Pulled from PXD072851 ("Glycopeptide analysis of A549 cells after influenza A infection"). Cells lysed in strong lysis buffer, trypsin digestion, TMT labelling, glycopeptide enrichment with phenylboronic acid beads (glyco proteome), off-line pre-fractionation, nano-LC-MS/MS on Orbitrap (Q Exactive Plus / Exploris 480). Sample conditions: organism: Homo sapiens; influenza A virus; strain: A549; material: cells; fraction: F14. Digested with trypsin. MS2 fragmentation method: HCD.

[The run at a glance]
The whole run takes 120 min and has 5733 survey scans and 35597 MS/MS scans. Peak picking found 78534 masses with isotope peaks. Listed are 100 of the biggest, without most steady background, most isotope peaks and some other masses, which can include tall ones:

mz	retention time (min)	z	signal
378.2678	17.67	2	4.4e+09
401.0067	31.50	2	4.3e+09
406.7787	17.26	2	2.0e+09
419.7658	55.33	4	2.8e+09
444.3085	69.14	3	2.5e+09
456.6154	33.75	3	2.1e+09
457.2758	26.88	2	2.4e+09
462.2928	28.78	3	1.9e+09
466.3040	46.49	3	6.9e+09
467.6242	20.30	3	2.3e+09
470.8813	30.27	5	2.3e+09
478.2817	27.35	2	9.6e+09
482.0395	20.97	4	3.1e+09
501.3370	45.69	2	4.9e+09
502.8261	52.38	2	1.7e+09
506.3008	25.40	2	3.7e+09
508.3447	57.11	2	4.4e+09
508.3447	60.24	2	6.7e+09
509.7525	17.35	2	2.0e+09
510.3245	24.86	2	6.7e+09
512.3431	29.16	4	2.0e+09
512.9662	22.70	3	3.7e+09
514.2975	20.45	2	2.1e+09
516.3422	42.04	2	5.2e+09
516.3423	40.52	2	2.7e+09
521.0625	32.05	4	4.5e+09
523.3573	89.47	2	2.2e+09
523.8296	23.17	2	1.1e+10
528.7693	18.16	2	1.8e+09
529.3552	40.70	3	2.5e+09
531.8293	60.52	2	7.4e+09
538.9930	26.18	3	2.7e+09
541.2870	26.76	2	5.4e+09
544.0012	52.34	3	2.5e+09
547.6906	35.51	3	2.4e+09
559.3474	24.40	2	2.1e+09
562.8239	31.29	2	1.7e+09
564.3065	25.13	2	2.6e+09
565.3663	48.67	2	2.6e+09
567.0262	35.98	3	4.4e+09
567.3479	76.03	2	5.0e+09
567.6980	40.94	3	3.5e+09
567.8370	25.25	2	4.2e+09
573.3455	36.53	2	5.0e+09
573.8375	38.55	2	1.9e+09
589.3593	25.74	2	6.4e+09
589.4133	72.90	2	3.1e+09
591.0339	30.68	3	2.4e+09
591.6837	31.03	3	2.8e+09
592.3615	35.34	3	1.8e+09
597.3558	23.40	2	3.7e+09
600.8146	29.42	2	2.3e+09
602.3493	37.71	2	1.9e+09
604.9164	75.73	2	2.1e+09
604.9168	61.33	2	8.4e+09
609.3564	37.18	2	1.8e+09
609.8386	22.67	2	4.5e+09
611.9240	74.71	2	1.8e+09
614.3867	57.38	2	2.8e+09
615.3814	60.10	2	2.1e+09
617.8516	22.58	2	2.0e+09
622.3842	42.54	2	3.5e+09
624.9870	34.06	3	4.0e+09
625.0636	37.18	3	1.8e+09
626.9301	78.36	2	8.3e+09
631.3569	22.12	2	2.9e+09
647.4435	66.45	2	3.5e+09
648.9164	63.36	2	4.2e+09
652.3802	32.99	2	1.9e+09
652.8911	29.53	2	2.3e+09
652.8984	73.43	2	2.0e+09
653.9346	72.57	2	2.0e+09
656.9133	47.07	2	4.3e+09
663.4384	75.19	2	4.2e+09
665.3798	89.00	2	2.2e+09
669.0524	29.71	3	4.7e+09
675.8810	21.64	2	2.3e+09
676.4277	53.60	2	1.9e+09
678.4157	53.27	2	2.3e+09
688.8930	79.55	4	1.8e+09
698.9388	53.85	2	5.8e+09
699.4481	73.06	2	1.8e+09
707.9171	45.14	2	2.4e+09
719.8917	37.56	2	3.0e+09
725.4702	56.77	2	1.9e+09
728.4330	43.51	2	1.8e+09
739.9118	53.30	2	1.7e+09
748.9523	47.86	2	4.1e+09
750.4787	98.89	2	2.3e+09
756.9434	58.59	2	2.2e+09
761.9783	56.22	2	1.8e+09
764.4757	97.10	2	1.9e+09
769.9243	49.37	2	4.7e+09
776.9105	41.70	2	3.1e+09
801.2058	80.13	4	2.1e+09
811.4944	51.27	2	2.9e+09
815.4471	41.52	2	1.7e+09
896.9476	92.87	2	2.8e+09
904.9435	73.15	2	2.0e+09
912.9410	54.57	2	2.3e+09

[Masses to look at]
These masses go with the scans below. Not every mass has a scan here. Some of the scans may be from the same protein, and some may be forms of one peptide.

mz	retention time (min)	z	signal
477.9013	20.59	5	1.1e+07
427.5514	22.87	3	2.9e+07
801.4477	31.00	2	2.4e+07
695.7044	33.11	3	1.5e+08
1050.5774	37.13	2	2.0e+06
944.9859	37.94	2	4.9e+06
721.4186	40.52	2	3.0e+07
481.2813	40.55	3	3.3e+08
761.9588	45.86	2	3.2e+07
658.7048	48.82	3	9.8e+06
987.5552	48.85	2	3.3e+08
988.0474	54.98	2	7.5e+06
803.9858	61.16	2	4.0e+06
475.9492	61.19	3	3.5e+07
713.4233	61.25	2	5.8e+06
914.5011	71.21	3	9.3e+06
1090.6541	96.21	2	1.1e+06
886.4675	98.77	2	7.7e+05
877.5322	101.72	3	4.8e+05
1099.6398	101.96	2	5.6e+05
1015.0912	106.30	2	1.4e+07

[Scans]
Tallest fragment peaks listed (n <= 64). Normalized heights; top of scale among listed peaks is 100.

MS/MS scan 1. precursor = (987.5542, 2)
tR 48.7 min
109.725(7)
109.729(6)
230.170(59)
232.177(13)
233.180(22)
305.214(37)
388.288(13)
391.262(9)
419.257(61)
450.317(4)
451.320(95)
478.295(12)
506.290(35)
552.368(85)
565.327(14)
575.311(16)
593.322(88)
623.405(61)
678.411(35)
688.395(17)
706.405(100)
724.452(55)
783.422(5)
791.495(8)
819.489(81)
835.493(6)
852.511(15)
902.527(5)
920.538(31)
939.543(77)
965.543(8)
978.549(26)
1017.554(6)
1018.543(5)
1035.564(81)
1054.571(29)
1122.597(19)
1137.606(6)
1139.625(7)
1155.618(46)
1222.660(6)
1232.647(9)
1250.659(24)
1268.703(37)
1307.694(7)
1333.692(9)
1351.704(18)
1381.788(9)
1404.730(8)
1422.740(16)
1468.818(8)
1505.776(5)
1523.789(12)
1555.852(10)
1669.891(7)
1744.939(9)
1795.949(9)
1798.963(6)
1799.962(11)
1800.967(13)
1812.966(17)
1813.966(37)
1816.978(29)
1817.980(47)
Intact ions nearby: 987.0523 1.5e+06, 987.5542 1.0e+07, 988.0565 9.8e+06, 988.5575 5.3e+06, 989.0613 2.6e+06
Fragment ions:
451.32	y1
552.37	y2
623.41	y3
724.45	y4
852.51	y5
939.54	y6
1054.57	y7
1155.62	y8
1268.70	y9
1381.79	y10
1468.82	y11
1555.85	y12
419.26	b1
506.29	b2
593.32	b3
706.41	b4
819.49	b5
920.54	b6
1035.56	b7
1122.60	b8
1250.66	b9
1351.70	b10
1422.74	b11
1523.79	b12
1137.61	y8-H2O
575.31	b3-H2O
688.40	b4-H2O
902.53	b6-H2O
1017.55	b7-H2O
1018.54	b7-NH3
1232.65	b9-H2O
1333.69	b10-H2O
1404.73	b11-H2O
1505.78	b12-H2O
391.26	a1
478.30	a2
565.33	a3
678.41	a4
791.50	a5
1222.66	a9
978.55	prec-H2O 2+
305.21	intact tag
Interpretation: (tmtpro)-NSSILTDSQTATK(tmtpro) [almost certain, 99%]

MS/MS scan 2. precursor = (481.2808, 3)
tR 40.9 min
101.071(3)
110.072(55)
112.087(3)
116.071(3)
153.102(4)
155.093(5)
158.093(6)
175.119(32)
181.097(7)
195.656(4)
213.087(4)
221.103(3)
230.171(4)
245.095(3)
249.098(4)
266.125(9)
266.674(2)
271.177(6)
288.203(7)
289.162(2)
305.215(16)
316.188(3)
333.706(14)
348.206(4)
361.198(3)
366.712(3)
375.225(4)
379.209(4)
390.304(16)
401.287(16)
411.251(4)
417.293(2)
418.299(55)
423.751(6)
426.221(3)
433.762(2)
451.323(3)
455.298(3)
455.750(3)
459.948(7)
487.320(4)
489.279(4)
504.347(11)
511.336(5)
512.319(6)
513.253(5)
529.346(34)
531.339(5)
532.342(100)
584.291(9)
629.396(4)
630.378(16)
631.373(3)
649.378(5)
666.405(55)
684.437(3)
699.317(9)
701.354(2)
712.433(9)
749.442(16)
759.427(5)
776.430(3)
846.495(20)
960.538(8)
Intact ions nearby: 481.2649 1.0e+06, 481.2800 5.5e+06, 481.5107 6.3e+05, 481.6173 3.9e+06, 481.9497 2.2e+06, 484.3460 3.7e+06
Fragment ions:
175.12	y1
288.20	y2
401.29	y3
529.35	y4
666.41	y5
333.71	y5 2+
455.75	y7 2+
418.30	b1
532.34	b2
629.40	b3
776.43	b4
158.09	y1-NH3
271.18	y2-NH3
511.34	y4-H2O
512.32	y4-NH3
649.38	y5-NH3
749.44	y6-CH4SO
846.50	y7-CH4SO
423.75	y7-CH4SO 2+
960.54	y8-CH4SO
712.43	b4-CH4SO
390.30	a1
504.35	a2
459.95	prec-CH4SO 3+
245.10	internal PM(ox)
266.13	internal HQ
379.21	internal HQL
101.07	imm(Q)
110.07	imm(H)
112.09	imm(R-NH3)
305.22	intact tag
Interpretation: (tmtpro)-LNPM(ox)HQLLR [almost certain, 99%]

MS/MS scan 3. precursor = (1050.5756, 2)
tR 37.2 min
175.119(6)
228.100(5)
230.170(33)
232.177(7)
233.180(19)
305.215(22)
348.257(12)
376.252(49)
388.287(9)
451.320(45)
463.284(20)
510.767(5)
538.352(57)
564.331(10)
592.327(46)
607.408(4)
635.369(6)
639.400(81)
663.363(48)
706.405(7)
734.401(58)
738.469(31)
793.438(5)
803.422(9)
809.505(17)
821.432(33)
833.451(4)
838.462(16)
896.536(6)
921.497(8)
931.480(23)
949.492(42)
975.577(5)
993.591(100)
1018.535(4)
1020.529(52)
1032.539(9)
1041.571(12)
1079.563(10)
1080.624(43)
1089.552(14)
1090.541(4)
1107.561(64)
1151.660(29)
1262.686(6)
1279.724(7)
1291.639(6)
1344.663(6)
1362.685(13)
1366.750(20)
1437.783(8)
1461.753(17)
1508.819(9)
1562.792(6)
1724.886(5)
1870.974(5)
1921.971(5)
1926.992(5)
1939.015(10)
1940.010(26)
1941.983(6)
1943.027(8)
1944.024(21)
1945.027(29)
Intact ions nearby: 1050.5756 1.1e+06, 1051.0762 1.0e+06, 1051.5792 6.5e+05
Fragment ions:
451.32	y1
538.35	y2
639.40	y3
738.47	y4
809.51	y5
896.54	y6
993.59	y7
1080.62	y8
1151.66	y9
1279.72	y10
1366.75	y11
1437.78	y12
1508.82	y13
1724.89	y15
376.25	b1
463.28	b2
592.33	b3
663.36	b4
734.40	b5
821.43	b6
949.49	b7
1020.53	b8
1107.56	b9
1291.64	b11
1362.69	b12
1461.75	b13
1562.79	b14
975.58	y7-H2O
1262.69	y10-NH3
803.42	b6-H2O
931.48	b7-H2O
1089.55	b9-H2O
1090.54	b9-NH3
1344.66	b12-H2O
348.26	a1
564.33	a3
635.37	a4
706.41	a5
793.44	a6
921.50	a7
1079.56	a9
1041.57	prec-H2O 2+
305.22	intact tag
Interpretation: (tmtpro)-ASEAASQASPSAVTSK(tmtpro) [almost certain, 99%]

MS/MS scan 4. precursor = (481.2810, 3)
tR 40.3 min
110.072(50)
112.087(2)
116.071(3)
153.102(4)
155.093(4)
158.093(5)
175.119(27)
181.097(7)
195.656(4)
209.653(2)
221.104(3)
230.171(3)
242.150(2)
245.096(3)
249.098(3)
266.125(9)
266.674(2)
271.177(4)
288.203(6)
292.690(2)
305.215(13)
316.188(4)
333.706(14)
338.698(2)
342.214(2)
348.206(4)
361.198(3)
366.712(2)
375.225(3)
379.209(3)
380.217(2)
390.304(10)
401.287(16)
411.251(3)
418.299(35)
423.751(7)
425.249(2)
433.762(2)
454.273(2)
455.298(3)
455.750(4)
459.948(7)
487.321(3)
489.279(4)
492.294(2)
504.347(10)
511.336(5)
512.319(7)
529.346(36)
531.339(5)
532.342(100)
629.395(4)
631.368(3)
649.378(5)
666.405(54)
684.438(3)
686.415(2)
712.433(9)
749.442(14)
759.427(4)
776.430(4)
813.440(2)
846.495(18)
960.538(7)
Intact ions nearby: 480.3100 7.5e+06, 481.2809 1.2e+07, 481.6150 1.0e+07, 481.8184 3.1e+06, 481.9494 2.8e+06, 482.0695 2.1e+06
The same precursor as scan 2. The peaks in common include scan 2's b4, y1, y2, y3, y4, y5, y5 2+ and y7 2+.
Fragment ions:
175.12	y1
288.20	y2
401.29	y3
529.35	y4
666.41	y5
333.71	y5 2+
813.44	y6
455.75	y7 2+
418.30	b1
532.34	b2
629.40	b3
776.43	b4
158.09	y1-NH3
271.18	y2-NH3
511.34	y4-H2O
512.32	y4-NH3
649.38	y5-NH3
749.44	y6-CH4SO
846.50	y7-CH4SO
423.75	y7-CH4SO 2+
960.54	y8-CH4SO
712.43	b4-CH4SO
390.30	a1
504.35	a2
459.95	prec-CH4SO 3+
242.15	internal QL
245.10	internal PM(ox)
266.13	internal HQ
379.21	internal HQL
492.29	internal HQLL
110.07	imm(H)
112.09	imm(R-NH3)
305.22	intact tag
Interpretation: (tmtpro)-LNPM(ox)HQLLR [almost certain, 99%]

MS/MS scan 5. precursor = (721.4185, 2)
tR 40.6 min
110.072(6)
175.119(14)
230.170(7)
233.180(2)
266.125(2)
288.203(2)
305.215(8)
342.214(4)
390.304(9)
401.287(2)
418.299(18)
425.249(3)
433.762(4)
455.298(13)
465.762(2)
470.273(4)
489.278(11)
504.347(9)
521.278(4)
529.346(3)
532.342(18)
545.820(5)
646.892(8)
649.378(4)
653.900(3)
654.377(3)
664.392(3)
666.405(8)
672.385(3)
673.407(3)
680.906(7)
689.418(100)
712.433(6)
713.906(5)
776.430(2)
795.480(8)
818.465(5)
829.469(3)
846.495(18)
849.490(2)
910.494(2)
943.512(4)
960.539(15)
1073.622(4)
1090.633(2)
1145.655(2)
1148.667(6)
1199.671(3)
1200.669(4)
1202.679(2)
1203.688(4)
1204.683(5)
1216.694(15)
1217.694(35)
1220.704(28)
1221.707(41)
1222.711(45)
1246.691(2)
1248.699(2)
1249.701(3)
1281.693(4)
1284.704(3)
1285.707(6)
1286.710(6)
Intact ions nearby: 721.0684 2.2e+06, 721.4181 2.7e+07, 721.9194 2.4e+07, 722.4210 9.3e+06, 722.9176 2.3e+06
The same neutral mass as scan 4, in a different charge state and at about the same time. The peaks in common include scan 4's b1, b2, b4, y1, y2, y3, y4 and y5.
Fragment ions:
175.12	y1
288.20	y2
401.29	y3
529.35	y4
666.41	y5
910.49	y7
418.30	b1
532.34	b2
776.43	b4
521.28	b6 2+
649.38	y5-NH3
846.50	y7-CH4SO
960.54	y8-CH4SO
712.43	b4-CH4SO
849.49	b5-CH4SO
1090.63	b7-CH4SO
1249.70	b8-H2O
390.30	a1
504.35	a2
689.42	prec-CH4SO 2+
110.07	imm(H)
305.22	intact tag
Interpretation: (tmtpro)-LNPM(ox)HQLLR [almost certain, 99%]

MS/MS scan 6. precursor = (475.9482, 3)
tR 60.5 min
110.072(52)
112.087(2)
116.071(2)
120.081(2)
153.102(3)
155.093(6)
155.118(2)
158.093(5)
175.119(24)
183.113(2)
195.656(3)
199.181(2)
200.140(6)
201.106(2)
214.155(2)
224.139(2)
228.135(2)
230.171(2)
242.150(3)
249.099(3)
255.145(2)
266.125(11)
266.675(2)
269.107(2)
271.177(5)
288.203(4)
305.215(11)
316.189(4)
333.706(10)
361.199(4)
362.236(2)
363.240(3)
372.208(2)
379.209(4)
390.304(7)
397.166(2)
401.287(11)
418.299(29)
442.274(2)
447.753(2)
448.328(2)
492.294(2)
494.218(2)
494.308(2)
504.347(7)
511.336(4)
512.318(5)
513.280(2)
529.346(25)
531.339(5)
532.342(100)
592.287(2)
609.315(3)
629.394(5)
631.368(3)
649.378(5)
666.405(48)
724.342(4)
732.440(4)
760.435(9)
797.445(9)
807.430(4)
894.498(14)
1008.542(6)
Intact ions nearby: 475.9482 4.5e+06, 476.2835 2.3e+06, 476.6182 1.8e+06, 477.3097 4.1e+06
Compared with scan 2, this peptide measures about 16.00 Da lighter. The peaks in common include that scan's b2, b3, y1, y2, y3, y4, y5 and y5 2+. Shifted by that mass, divided by the ion's charge: scan 2's b4 to 760.44, y7 2+ to 447.75.
Fragment ions:
175.12	y1
288.20	y2
401.29	y3
529.35	y4
666.41	y5
333.71	y5 2+
797.45	y6
894.50	y7
447.75	y7 2+
1008.54	y8
418.30	b1
532.34	b2
629.39	b3
760.44	b4
513.28	b6 2+
158.09	y1-NH3
271.18	y2-NH3
511.34	y4-H2O
512.32	y4-NH3
649.38	y5-NH3
390.30	a1
504.35	a2
732.44	a4
214.16	internal QL-CO
242.15	internal QL
266.13	internal HQ
269.11	internal MH
379.21	internal HQL
397.17	internal MHQ
492.29	internal HQLL
494.22	internal PMHQ
110.07	imm(H)
112.09	imm(R-NH3)
305.22	intact tag
Interpretation: (tmtpro)-LNPMHQLLR [almost certain, 99%]

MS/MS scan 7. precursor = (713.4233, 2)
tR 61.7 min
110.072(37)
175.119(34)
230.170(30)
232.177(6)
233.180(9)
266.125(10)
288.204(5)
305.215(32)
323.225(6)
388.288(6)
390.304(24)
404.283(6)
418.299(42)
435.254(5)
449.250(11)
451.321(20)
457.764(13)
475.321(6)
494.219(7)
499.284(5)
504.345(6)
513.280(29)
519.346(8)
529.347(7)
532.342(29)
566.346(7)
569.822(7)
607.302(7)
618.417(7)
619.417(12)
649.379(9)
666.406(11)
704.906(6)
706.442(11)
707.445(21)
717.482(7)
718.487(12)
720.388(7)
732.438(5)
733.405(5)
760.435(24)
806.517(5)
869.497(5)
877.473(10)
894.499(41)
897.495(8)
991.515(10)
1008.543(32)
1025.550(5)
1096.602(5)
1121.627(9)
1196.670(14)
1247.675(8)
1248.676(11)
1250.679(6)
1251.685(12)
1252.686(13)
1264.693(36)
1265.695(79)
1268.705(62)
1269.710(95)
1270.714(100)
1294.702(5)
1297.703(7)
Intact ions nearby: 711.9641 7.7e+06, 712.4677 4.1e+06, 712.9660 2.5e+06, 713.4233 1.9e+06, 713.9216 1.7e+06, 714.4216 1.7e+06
Same neutral mass as scan 6, at another charge. The peaks in common include scan 6's b4, b6 2+, y1, y2, y4, y5, y7 and y8.
Fragment ions:
175.12	y1
288.20	y2
529.35	y4
666.41	y5
894.50	y7
1008.54	y8
418.30	b1
532.34	b2
760.44	b4
897.50	b5
449.25	b5 2+
1025.55	b6
513.28	b6 2+
569.82	b7 2+
649.38	y5-NH3
877.47	y7-NH3
991.52	y8-NH3
390.30	a1
504.35	a2
732.44	a4
869.50	a5
704.91	prec-NH3 2+
494.22	internal PMHQ
607.30	internal PMHQL
720.39	internal PMHQLL
110.07	imm(H)
305.22	intact tag
Interpretation: (tmtpro)-LNPMHQLLR [almost certain, 99%]

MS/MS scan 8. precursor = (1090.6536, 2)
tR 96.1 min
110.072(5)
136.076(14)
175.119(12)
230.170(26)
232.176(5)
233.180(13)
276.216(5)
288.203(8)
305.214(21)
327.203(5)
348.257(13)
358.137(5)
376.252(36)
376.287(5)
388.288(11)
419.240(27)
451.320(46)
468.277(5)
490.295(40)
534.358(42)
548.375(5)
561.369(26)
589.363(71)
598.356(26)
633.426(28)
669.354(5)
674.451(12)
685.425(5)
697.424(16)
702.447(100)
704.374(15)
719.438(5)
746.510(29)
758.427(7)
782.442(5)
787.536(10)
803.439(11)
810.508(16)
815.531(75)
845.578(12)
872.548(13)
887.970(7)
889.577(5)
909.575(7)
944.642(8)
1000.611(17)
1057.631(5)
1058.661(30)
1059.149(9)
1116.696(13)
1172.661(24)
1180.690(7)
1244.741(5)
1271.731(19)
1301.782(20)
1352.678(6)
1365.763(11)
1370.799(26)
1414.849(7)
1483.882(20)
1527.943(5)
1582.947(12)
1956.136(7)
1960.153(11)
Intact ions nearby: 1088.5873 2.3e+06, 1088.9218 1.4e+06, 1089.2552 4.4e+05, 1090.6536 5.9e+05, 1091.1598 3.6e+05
Fragment ions:
451.32	y1
598.36	y2
697.42	y3
810.51	y4
909.58	y5
1180.69	y8
1365.76	y10
376.25	b1
490.30	b2
589.36	b3
702.45	b4
815.53	b5
872.55	b6
1000.61	b7
1057.63	b8
1172.66	b9
1271.73	b10
1370.80	b11
1483.88	b12
1582.95	b13
534.36	y2-CH4SO
633.43	y3-CH4SO
746.51	y4-CH4SO
845.58	y5-CH4SO
944.64	y6-CH4SO
1116.70	y8-CH4SO
1301.78	y10-CH4SO
1527.94	y12-CH4SO
685.43	b4-NH3
348.26	a1
561.37	a3
674.45	a4
787.54	a5
1058.66	prec-CH4SO 2+
327.20	internal NVL
358.14	internal GQGD
305.21	intact tag
Interpretation: (tmtpro)-ANVLIGQGDVVLVM(ox)K(tmtpro) [almost certain, 99%]

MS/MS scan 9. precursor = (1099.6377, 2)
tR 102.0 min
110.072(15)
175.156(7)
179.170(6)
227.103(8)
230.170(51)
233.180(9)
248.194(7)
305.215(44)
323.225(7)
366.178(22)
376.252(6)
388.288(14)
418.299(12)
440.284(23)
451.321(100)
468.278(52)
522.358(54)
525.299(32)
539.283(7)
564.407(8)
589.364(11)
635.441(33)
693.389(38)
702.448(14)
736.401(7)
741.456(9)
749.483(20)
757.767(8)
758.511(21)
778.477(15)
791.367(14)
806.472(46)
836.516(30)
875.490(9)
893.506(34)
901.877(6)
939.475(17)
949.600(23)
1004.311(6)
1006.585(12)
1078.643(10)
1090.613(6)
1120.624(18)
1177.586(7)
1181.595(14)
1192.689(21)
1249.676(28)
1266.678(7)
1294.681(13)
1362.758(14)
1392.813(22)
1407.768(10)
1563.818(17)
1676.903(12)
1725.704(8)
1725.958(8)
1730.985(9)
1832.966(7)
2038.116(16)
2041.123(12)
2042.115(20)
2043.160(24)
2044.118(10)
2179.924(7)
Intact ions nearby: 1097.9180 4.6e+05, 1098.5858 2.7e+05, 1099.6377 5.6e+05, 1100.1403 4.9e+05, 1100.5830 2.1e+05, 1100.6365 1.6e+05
Fragment ions:
451.32	y1
522.36	y2
635.44	y3
749.48	y4
836.52	y5
949.60	y6
1078.64	y7
1192.69	y8
1392.81	y10
1730.99	y14
468.28	b1
525.30	b2
693.39	b4
806.47	b5
893.51	b6
1006.59	b7
1120.62	b8
1249.68	b9
1362.76	b10
1676.90	b13
875.49	b6-H2O
440.28	a1
778.48	a5
305.22	intact tag
Interpretation: (tmtpro)-YGPALSINELSNLAK(tmtpro) [almost certain, 99%]

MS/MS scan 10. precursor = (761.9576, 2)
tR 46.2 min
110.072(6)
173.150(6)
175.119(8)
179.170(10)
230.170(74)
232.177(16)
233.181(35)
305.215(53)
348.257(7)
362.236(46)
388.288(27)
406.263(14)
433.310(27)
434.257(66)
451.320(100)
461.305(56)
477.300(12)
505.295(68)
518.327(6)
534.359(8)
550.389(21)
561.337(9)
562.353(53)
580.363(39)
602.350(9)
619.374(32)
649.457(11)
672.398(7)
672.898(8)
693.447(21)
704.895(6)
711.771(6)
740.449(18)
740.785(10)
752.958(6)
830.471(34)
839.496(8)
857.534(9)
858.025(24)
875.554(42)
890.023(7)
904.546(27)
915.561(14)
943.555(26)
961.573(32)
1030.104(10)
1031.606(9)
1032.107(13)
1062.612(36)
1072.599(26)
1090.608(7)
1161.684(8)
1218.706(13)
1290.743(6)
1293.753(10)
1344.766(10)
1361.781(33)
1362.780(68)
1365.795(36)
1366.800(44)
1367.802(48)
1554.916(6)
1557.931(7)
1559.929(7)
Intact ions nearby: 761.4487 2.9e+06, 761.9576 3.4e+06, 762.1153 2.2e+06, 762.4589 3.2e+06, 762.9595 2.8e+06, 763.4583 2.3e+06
Fragment ions:
451.32	y1
580.36	y2
693.45	y3
904.55	y5
961.57	y6
1062.61	y7
1161.68	y8
362.24	b1
461.31	b2
562.35	b3
619.37	b4
830.47	b6
943.56	b7
1072.60	b8
433.31	a2
534.36	a3
915.56	a7
752.96	prec-H2O 2+
305.22	intact tag
Interpretation: (tmtpro)-GVTGPNIEK(tmtpro) [almost certain, 99%]

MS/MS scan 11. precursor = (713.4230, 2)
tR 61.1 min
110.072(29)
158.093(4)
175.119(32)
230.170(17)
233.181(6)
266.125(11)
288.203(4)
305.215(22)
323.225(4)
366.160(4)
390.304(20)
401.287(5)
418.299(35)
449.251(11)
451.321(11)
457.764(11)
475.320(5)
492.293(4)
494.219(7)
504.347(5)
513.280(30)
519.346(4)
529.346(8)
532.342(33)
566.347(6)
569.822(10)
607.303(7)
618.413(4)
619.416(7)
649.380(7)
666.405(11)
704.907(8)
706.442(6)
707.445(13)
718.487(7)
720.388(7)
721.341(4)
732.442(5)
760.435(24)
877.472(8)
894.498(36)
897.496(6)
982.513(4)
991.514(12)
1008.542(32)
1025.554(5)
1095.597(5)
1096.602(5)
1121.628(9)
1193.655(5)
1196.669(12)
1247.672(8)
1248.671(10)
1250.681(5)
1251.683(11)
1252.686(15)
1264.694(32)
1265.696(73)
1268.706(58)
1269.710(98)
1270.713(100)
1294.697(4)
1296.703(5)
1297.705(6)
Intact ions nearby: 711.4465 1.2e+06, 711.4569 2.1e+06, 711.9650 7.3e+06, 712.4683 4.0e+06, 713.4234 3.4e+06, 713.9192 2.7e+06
The same precursor as scan 7. The peaks in common include that scan's b6 2+, b7 2+, y1, y2, y4, y5, y7 and y8.
Fragment ions:
175.12	y1
288.20	y2
401.29	y3
529.35	y4
666.41	y5
894.50	y7
1008.54	y8
418.30	b1
532.34	b2
760.44	b4
897.50	b5
449.25	b5 2+
1025.55	b6
513.28	b6 2+
569.82	b7 2+
158.09	y1-NH3
649.38	y5-NH3
877.47	y7-NH3
991.51	y8-NH3
390.30	a1
504.35	a2
732.44	a4
704.91	prec-NH3 2+
366.16	internal PMH
492.29	internal HQLL
494.22	internal PMHQ
607.30	internal PMHQL
720.39	internal PMHQLL
110.07	imm(H)
305.22	intact tag
Interpretation: (tmtpro)-LNPMHQLLR [almost certain, 99%]

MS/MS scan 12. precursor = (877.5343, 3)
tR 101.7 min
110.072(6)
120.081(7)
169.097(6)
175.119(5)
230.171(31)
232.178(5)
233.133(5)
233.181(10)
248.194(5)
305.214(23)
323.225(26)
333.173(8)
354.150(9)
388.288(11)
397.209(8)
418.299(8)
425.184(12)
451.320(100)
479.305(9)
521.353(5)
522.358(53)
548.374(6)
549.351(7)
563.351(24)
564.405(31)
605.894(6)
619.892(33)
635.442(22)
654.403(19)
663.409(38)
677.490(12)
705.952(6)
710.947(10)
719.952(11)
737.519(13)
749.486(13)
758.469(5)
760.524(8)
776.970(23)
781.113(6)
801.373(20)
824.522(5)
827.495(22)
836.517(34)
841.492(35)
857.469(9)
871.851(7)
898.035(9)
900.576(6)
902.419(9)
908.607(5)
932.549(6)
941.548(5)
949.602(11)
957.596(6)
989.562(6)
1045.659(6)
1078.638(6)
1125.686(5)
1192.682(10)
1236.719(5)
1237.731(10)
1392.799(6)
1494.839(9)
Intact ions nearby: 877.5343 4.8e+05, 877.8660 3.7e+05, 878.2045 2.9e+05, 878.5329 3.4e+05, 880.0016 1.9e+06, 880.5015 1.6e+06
Compared with scan 9, this peptide measures about 432.32 Da heavier. Shared peaks include scan 9's y2, y3, y4, y5, y6, y7, y8 and y10. Shifted by that mass: that scan's b4 to 1125.69 (b5 here).
Fragment ions:
451.32	y1
522.36	y2
635.44	y3
749.49	y4
836.52	y5
949.60	y6
1078.64	y7
1192.68	y8
1392.80	y10
737.52	b1
900.58	b2
957.60	b3
479.31	b3 2+
1125.69	b5
563.35	b5 2+
619.89	b6 2+
663.41	b7 2+
719.95	b8 2+
776.97	b9 2+
841.49	b10 2+
898.04	b11 2+
941.55	b12 2+
654.40	b7-H2O 2+
710.95	b8-H2O 2+
932.55	b12-H2O 2+
989.56	b13-H2O 2+
871.85	prec-NH3 3+
169.10	internal PA
305.21	intact tag
Interpretation: (tmtpro)-K(tmtpro)YGPALSINELSNLAK(tmtpro) [highly likely, 90%]

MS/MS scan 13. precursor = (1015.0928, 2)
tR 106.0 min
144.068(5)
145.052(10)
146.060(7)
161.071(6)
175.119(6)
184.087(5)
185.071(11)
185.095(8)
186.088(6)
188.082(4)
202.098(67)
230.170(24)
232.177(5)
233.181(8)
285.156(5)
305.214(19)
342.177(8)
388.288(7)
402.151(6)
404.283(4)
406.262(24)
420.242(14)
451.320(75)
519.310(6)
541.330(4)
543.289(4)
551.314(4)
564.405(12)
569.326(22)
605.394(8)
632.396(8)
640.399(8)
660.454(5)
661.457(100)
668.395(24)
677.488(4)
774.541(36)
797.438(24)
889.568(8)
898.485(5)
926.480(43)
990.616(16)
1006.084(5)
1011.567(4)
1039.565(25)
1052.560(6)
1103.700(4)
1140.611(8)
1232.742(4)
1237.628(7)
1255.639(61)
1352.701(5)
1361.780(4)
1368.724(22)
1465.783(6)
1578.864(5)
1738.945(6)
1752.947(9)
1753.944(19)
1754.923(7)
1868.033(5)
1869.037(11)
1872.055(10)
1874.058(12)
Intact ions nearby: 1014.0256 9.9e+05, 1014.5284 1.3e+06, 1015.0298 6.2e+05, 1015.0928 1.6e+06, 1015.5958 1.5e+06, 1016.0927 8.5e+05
Fragment ions:
451.32	y1
564.41	y2
677.49	y3
420.24	b1
519.31	b2
632.40	b3
1052.56	b7
1352.70	b10
1465.78	b11
1578.86	b12
1006.08	prec-H2O 2+
305.21	intact tag
Interpretation: (tmtpro)-DVLGTFDTAQIIK(tmtpro) [about even, 50%]; or (tmtpro)-DVIGTFDTAQIIK(tmtpro) [about even, 50%]
Mass alone cannot separate the I and L versions.

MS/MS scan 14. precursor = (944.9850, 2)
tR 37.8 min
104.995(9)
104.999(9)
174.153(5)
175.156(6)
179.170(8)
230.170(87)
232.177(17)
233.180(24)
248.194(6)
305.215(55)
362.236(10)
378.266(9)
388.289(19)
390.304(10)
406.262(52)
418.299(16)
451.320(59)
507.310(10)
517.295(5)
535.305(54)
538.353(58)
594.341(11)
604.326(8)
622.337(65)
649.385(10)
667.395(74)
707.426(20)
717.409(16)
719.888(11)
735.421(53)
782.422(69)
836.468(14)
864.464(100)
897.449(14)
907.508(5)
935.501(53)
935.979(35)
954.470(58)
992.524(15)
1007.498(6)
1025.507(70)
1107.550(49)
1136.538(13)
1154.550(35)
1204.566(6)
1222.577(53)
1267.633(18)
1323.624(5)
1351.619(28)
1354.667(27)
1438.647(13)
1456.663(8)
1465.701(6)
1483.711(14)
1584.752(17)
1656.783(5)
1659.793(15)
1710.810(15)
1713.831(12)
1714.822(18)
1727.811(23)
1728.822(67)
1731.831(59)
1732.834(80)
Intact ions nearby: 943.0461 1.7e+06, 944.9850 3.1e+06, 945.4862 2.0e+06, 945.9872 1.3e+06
Fragment ions:
451.32	y1
538.35	y2
667.40	y3
782.42	y4
897.45	y5
954.47	y6
1025.51	y7
1154.55	y8
1267.63	y9
1354.67	y10
1483.71	y11
406.26	b1
535.31	b2
622.34	b3
735.42	b4
864.46	b5
935.50	b6
992.52	b7
1107.55	b8
1222.58	b9
1351.62	b10
1438.65	b11
649.39	y3-H2O
1007.50	y7-H2O
1136.54	y8-H2O
1465.70	y11-H2O
517.30	b2-H2O
604.33	b3-H2O
717.41	b4-H2O
1204.57	b9-H2O
378.27	a1
507.31	a2
594.34	a3
707.43	a4
836.47	a5
907.51	a6
1323.62	a10
935.98	prec-H2O 2+
305.22	intact tag
Interpretation: (tmtpro)-TESLEAGDDESK(tmtpro) [almost certain, 99%]

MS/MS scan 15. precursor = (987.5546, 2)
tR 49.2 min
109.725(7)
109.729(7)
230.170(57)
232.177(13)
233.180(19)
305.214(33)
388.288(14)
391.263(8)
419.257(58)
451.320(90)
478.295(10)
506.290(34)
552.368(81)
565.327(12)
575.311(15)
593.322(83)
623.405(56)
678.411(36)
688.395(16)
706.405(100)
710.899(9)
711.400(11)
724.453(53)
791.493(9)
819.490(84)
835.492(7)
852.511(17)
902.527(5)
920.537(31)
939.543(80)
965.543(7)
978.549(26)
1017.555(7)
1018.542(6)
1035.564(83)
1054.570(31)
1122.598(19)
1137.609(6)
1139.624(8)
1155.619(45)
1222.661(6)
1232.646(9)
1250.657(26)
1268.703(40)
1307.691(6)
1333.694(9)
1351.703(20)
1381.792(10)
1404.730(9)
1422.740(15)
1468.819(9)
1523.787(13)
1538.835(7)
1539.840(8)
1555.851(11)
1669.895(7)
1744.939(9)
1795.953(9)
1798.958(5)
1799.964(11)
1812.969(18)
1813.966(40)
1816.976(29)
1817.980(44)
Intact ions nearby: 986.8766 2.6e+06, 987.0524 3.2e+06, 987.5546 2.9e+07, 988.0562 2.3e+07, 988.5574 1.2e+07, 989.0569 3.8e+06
The same precursor as scan 1. Shared peaks include that scan's y5, y6, y7, y8, y9, y10, y11 and y12.
Fragment ions:
451.32	y1
552.37	y2
623.41	y3
724.45	y4
852.51	y5
939.54	y6
1054.57	y7
1155.62	y8
1268.70	y9
1381.79	y10
1468.82	y11
1555.85	y12
419.26	b1
506.29	b2
593.32	b3
706.41	b4
819.49	b5
920.54	b6
1035.56	b7
1122.60	b8
1250.66	b9
1351.70	b10
1422.74	b11
1523.79	b12
835.49	y5-NH3
1137.61	y8-H2O
1538.84	y12-NH3
575.31	b3-H2O
688.40	b4-H2O
902.53	b6-H2O
1017.56	b7-H2O
1018.54	b7-NH3
1232.65	b9-H2O
1333.69	b10-H2O
1404.73	b11-H2O
391.26	a1
478.30	a2
565.33	a3
678.41	a4
791.49	a5
1222.66	a9
978.55	prec-H2O 2+
305.21	intact tag
1539.84	y12-NH3 iso1
Interpretation: (tmtpro)-NSSILTDSQTATK(tmtpro) [almost certain, 99%]

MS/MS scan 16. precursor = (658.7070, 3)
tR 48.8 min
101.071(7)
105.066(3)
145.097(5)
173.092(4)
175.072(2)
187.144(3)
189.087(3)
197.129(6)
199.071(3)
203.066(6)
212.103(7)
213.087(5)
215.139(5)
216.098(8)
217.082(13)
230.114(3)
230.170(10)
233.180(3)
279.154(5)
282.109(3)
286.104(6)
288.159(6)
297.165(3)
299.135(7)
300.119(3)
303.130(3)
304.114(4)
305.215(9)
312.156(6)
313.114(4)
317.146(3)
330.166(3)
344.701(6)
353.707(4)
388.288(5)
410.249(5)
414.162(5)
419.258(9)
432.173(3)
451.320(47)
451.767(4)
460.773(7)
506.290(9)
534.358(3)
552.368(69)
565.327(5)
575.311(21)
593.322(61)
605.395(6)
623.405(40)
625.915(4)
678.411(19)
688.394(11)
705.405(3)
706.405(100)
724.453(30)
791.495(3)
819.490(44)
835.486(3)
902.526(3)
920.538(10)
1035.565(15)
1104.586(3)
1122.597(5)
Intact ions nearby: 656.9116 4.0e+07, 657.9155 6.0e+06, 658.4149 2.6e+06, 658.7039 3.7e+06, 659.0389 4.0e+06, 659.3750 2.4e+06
The same neutral mass as scan 15, in a different charge state and at about the same time. Shared peaks include that scan's b5, b6, b7, b8, y1, y2, y3 and y4.
Fragment ions:
451.32	y1
552.37	y2
623.41	y3
724.45	y4
419.26	b1
506.29	b2
593.32	b3
706.41	b4
819.49	b5
920.54	b6
1035.57	b7
1122.60	b8
534.36	y2-H2O
605.40	y3-H2O
835.49	y5-NH3
575.31	b3-H2O
688.39	b4-H2O
902.53	b6-H2O
1104.59	b8-H2O
565.33	a3
678.41	a4
791.50	a5
145.10	internal TA-CO
173.09	internal TA
175.07	internal SS
187.14	internal LT-CO
189.09	internal TD-CO
197.13	internal LT-H2O
199.07	internal TD-H2O
203.07	internal DS
212.10	internal QT-H2O
215.14	internal LT
216.10	internal SQ
217.08	internal TD
230.11	internal QT
286.10	internal TDS-H2O
299.14	internal SQT-H2O
304.11	internal TDS
312.16	internal LTD-H2O
317.15	internal SQT
330.17	internal LTD
432.17	internal TDSQ
101.07	imm(Q)
305.22	intact tag
Interpretation: (tmtpro)-NSSILTDSQTATK(tmtpro) [almost certain, 99%]

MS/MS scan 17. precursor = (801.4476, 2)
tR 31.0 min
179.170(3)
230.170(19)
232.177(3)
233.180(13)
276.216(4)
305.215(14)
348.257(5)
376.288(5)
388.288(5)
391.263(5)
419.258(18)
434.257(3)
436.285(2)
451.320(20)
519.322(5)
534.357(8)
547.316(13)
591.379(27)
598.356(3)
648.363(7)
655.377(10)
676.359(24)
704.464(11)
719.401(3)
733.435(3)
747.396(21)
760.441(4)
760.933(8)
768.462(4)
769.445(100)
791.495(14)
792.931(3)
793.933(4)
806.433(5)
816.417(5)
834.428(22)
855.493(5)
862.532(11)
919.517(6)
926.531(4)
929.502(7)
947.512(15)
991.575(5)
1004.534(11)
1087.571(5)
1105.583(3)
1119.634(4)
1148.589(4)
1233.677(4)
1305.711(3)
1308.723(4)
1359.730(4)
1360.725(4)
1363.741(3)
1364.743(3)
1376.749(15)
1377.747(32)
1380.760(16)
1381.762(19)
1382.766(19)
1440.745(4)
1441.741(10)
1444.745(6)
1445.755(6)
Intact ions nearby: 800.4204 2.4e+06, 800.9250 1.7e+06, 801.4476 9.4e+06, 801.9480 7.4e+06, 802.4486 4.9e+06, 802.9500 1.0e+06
Fragment ions:
451.32	y1
598.36	y2
655.38	y3
768.46	y4
855.49	y5
926.53	y6
419.26	b1
547.32	b2
676.36	b3
747.40	b4
834.43	b5
947.51	b6
1004.53	b7
534.36	y2-CH4SO
591.38	y3-CH4SO
704.46	y4-CH4SO
791.50	y5-CH4SO
862.53	y6-CH4SO
991.58	y7-CH4SO
1119.63	y8-CH4SO
816.42	b5-H2O
929.50	b6-H2O
1087.57	b8-CH4SO
391.26	a1
519.32	a2
648.36	a3
719.40	a4
806.43	a5
919.52	a6
769.45	prec-CH4SO 2+
792.93	prec-NH3 2+
305.22	intact tag
Interpretation: (tmtpro)-NQEASLGM(ox)K(tmtpro) [almost certain, 99%]

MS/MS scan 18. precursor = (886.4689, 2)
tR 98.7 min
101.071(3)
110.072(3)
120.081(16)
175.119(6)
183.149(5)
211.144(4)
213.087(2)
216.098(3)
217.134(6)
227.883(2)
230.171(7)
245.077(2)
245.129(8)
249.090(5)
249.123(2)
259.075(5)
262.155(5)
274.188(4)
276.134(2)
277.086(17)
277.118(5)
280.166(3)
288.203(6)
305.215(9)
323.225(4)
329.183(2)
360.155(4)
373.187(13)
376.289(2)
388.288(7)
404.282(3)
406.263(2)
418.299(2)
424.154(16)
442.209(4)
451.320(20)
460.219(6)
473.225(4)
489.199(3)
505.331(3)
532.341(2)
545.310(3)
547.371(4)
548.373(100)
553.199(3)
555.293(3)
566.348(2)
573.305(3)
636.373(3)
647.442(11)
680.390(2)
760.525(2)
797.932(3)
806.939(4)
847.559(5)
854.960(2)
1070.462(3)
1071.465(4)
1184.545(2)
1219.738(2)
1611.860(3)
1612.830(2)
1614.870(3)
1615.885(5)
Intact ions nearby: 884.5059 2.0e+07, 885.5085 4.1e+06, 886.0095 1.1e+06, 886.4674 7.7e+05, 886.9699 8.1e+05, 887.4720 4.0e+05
Fragment ions:
451.32	y1
548.37	y2
647.44	y3
760.53	y4
847.56	y5
1219.74	y8
277.09	b2
424.15	b3
553.20	b4
213.09	b2-CH4SO
259.08	b2-H2O
360.16	b3-CH4SO
489.20	b4-CH4SO
249.09	a2
216.10	internal QS
217.13	internal PF-CO
245.13	internal PF
249.12	internal EF-CO
276.13	internal FQ
277.12	internal EF
329.18	internal QSL
373.19	internal PFQ
460.22	internal PFQS
573.31	internal PFQSL
101.07	imm(Q)
120.08	imm(F)
305.22	intact tag
Interpretation: M(ox)EFEPFQSLVPK(tmtpro) [almost certain, 99%]

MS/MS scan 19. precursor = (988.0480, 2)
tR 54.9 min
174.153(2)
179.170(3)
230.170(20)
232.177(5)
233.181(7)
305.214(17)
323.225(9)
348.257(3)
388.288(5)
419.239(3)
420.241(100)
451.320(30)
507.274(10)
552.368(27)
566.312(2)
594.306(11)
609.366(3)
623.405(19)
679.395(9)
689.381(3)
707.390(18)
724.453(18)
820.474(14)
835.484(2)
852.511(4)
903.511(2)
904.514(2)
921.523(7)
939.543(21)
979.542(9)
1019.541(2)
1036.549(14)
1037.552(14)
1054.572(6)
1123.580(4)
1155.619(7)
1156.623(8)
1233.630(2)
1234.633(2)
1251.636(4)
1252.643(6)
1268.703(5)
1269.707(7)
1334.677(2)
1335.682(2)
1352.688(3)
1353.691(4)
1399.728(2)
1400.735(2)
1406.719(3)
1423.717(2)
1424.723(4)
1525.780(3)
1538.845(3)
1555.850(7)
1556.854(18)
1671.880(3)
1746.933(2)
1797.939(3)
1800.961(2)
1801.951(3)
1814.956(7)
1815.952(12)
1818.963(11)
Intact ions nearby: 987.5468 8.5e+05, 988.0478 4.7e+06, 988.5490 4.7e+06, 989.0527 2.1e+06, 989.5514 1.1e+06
Fragment ions:
451.32	y1
552.37	y2
623.41	y3
724.45	y4
852.51	y5
939.54	y6
1054.57	y7
1155.62	y8
1268.70	y9
1555.85	y12
420.24	b1
507.27	b2
594.31	b3
707.39	b4
820.47	b5
921.52	b6
1036.55	b7
1123.58	b8
1251.64	b9
1352.69	b10
1423.72	b11
835.48	y5-NH3
1037.55	y7-NH3
689.38	b4-H2O
903.51	b6-H2O
1233.63	b9-H2O
1334.68	b10-H2O
566.31	a3
679.40	a4
979.54	prec-NH3 2+
305.21	intact tag
904.51	b6-H2O iso1
1156.62	y8 iso1
1234.63	b9-H2O iso1
1252.64	b9 iso1
1269.71	y9 iso1
1335.68	b10-H2O iso1
1353.69	b10 iso1
1424.72	b11 iso1
Interpretation: (tmtpro)-DSSILTDSQTATK(tmtpro) [about even, 60%]; or (tmtpro)-DSSLLTDSQTATK(tmtpro) [less likely, 35%]
Mass alone cannot separate the I and L versions.

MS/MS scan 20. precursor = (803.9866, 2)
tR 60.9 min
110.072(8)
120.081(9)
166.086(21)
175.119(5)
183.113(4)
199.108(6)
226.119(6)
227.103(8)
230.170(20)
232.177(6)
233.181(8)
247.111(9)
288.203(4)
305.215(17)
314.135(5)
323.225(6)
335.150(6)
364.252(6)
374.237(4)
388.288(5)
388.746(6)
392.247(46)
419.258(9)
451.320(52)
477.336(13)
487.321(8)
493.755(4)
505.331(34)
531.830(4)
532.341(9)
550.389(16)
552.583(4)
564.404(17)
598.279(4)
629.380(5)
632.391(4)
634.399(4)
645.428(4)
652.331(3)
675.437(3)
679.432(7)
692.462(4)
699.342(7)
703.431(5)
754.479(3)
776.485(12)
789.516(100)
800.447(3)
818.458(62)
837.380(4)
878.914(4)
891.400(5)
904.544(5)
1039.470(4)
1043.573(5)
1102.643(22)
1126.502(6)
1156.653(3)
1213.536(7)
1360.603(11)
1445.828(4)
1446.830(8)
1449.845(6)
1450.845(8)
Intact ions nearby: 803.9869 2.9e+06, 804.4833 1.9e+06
Fragment ions:
451.32	y1
564.40	y2
692.46	y3
789.52	y4
904.54	y5
1102.64	y7
392.25	b1
505.33	b2
703.43	b4
818.46	b5
1043.57	b7
1156.65	b8
675.44	y3-NH3
487.32	b2-H2O
800.45	b5-H2O
364.25	a1
477.34	a2
199.11	internal PT
226.12	internal PQ
314.14	internal PTD
652.33	internal PTDPQL
305.22	intact tag
Interpretation: (tmtpro)-SLPTDPQLK(tmtpro) [almost certain, 99%]

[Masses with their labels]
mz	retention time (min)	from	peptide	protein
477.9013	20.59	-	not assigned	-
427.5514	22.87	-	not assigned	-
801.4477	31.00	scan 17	(tmtpro)-NQEASLGM(ox)K(tmtpro)	SPATS2L
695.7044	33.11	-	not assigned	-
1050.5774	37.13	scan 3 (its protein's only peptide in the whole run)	(tmtpro)-ASEAASQASPSAVTSK(tmtpro)	MYO15B (rests on one peptide)
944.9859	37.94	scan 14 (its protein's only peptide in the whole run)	(tmtpro)-TESLEAGDDESK(tmtpro)	ZC3H13 (rests on one peptide)
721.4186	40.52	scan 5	(tmtpro)-LNPM(ox)HQLLR	PB2
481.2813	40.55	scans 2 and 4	(tmtpro)-LNPM(ox)HQLLR	PB2
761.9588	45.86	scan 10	(tmtpro)-GVTGPNIEK(tmtpro)	a variant or close relative of SPATS2L
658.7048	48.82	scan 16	(tmtpro)-NSSILTDSQTATK(tmtpro)	PB2
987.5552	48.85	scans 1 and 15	(tmtpro)-NSSILTDSQTATK(tmtpro)	PB2
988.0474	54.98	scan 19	(tmtpro)-DSSILTDSQTATK(tmtpro) (I or L uncertain)	PB2 (or a close relative)
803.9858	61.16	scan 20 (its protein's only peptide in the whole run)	(tmtpro)-SLPTDPQLK(tmtpro)	GRAMD4 (rests on one peptide)
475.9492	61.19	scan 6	(tmtpro)-LNPMHQLLR	PB2
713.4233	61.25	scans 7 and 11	(tmtpro)-LNPMHQLLR	PB2
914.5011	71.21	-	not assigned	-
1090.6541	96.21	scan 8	(tmtpro)-ANVLIGQGDVVLVM(ox)K(tmtpro)	PB2
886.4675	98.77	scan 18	M(ox)EFEPFQSLVPK(tmtpro)	PB2
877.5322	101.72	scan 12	(tmtpro)-K(tmtpro)YGPALSINELSNLAK(tmtpro)	PB2
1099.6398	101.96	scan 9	(tmtpro)-YGPALSINELSNLAK(tmtpro)	PB2
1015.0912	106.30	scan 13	(tmtpro)-DVLGTFDTAQIIK(tmtpro) (I or L uncertain)	PB2

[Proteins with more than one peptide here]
- Scans 1, 2, 4, 5, 6, 7, 8, 9, 11, 12, 13, 15, 16, 18 and 19: 8 peptides of Polymerase basic protein 2 (PB2, A0A6G5ZU24, Influenza A virus). These scans cover residues 428-436, 575-586, 605-617, 703-718, 722-736 and 740-752 of its 759 residues. 1 of the peptides could also come from a close relative.
- Scans 10 and 17: 2 peptides of SPATS2-like protein (SPATS2L, Q9NUQ6) or of its close relatives.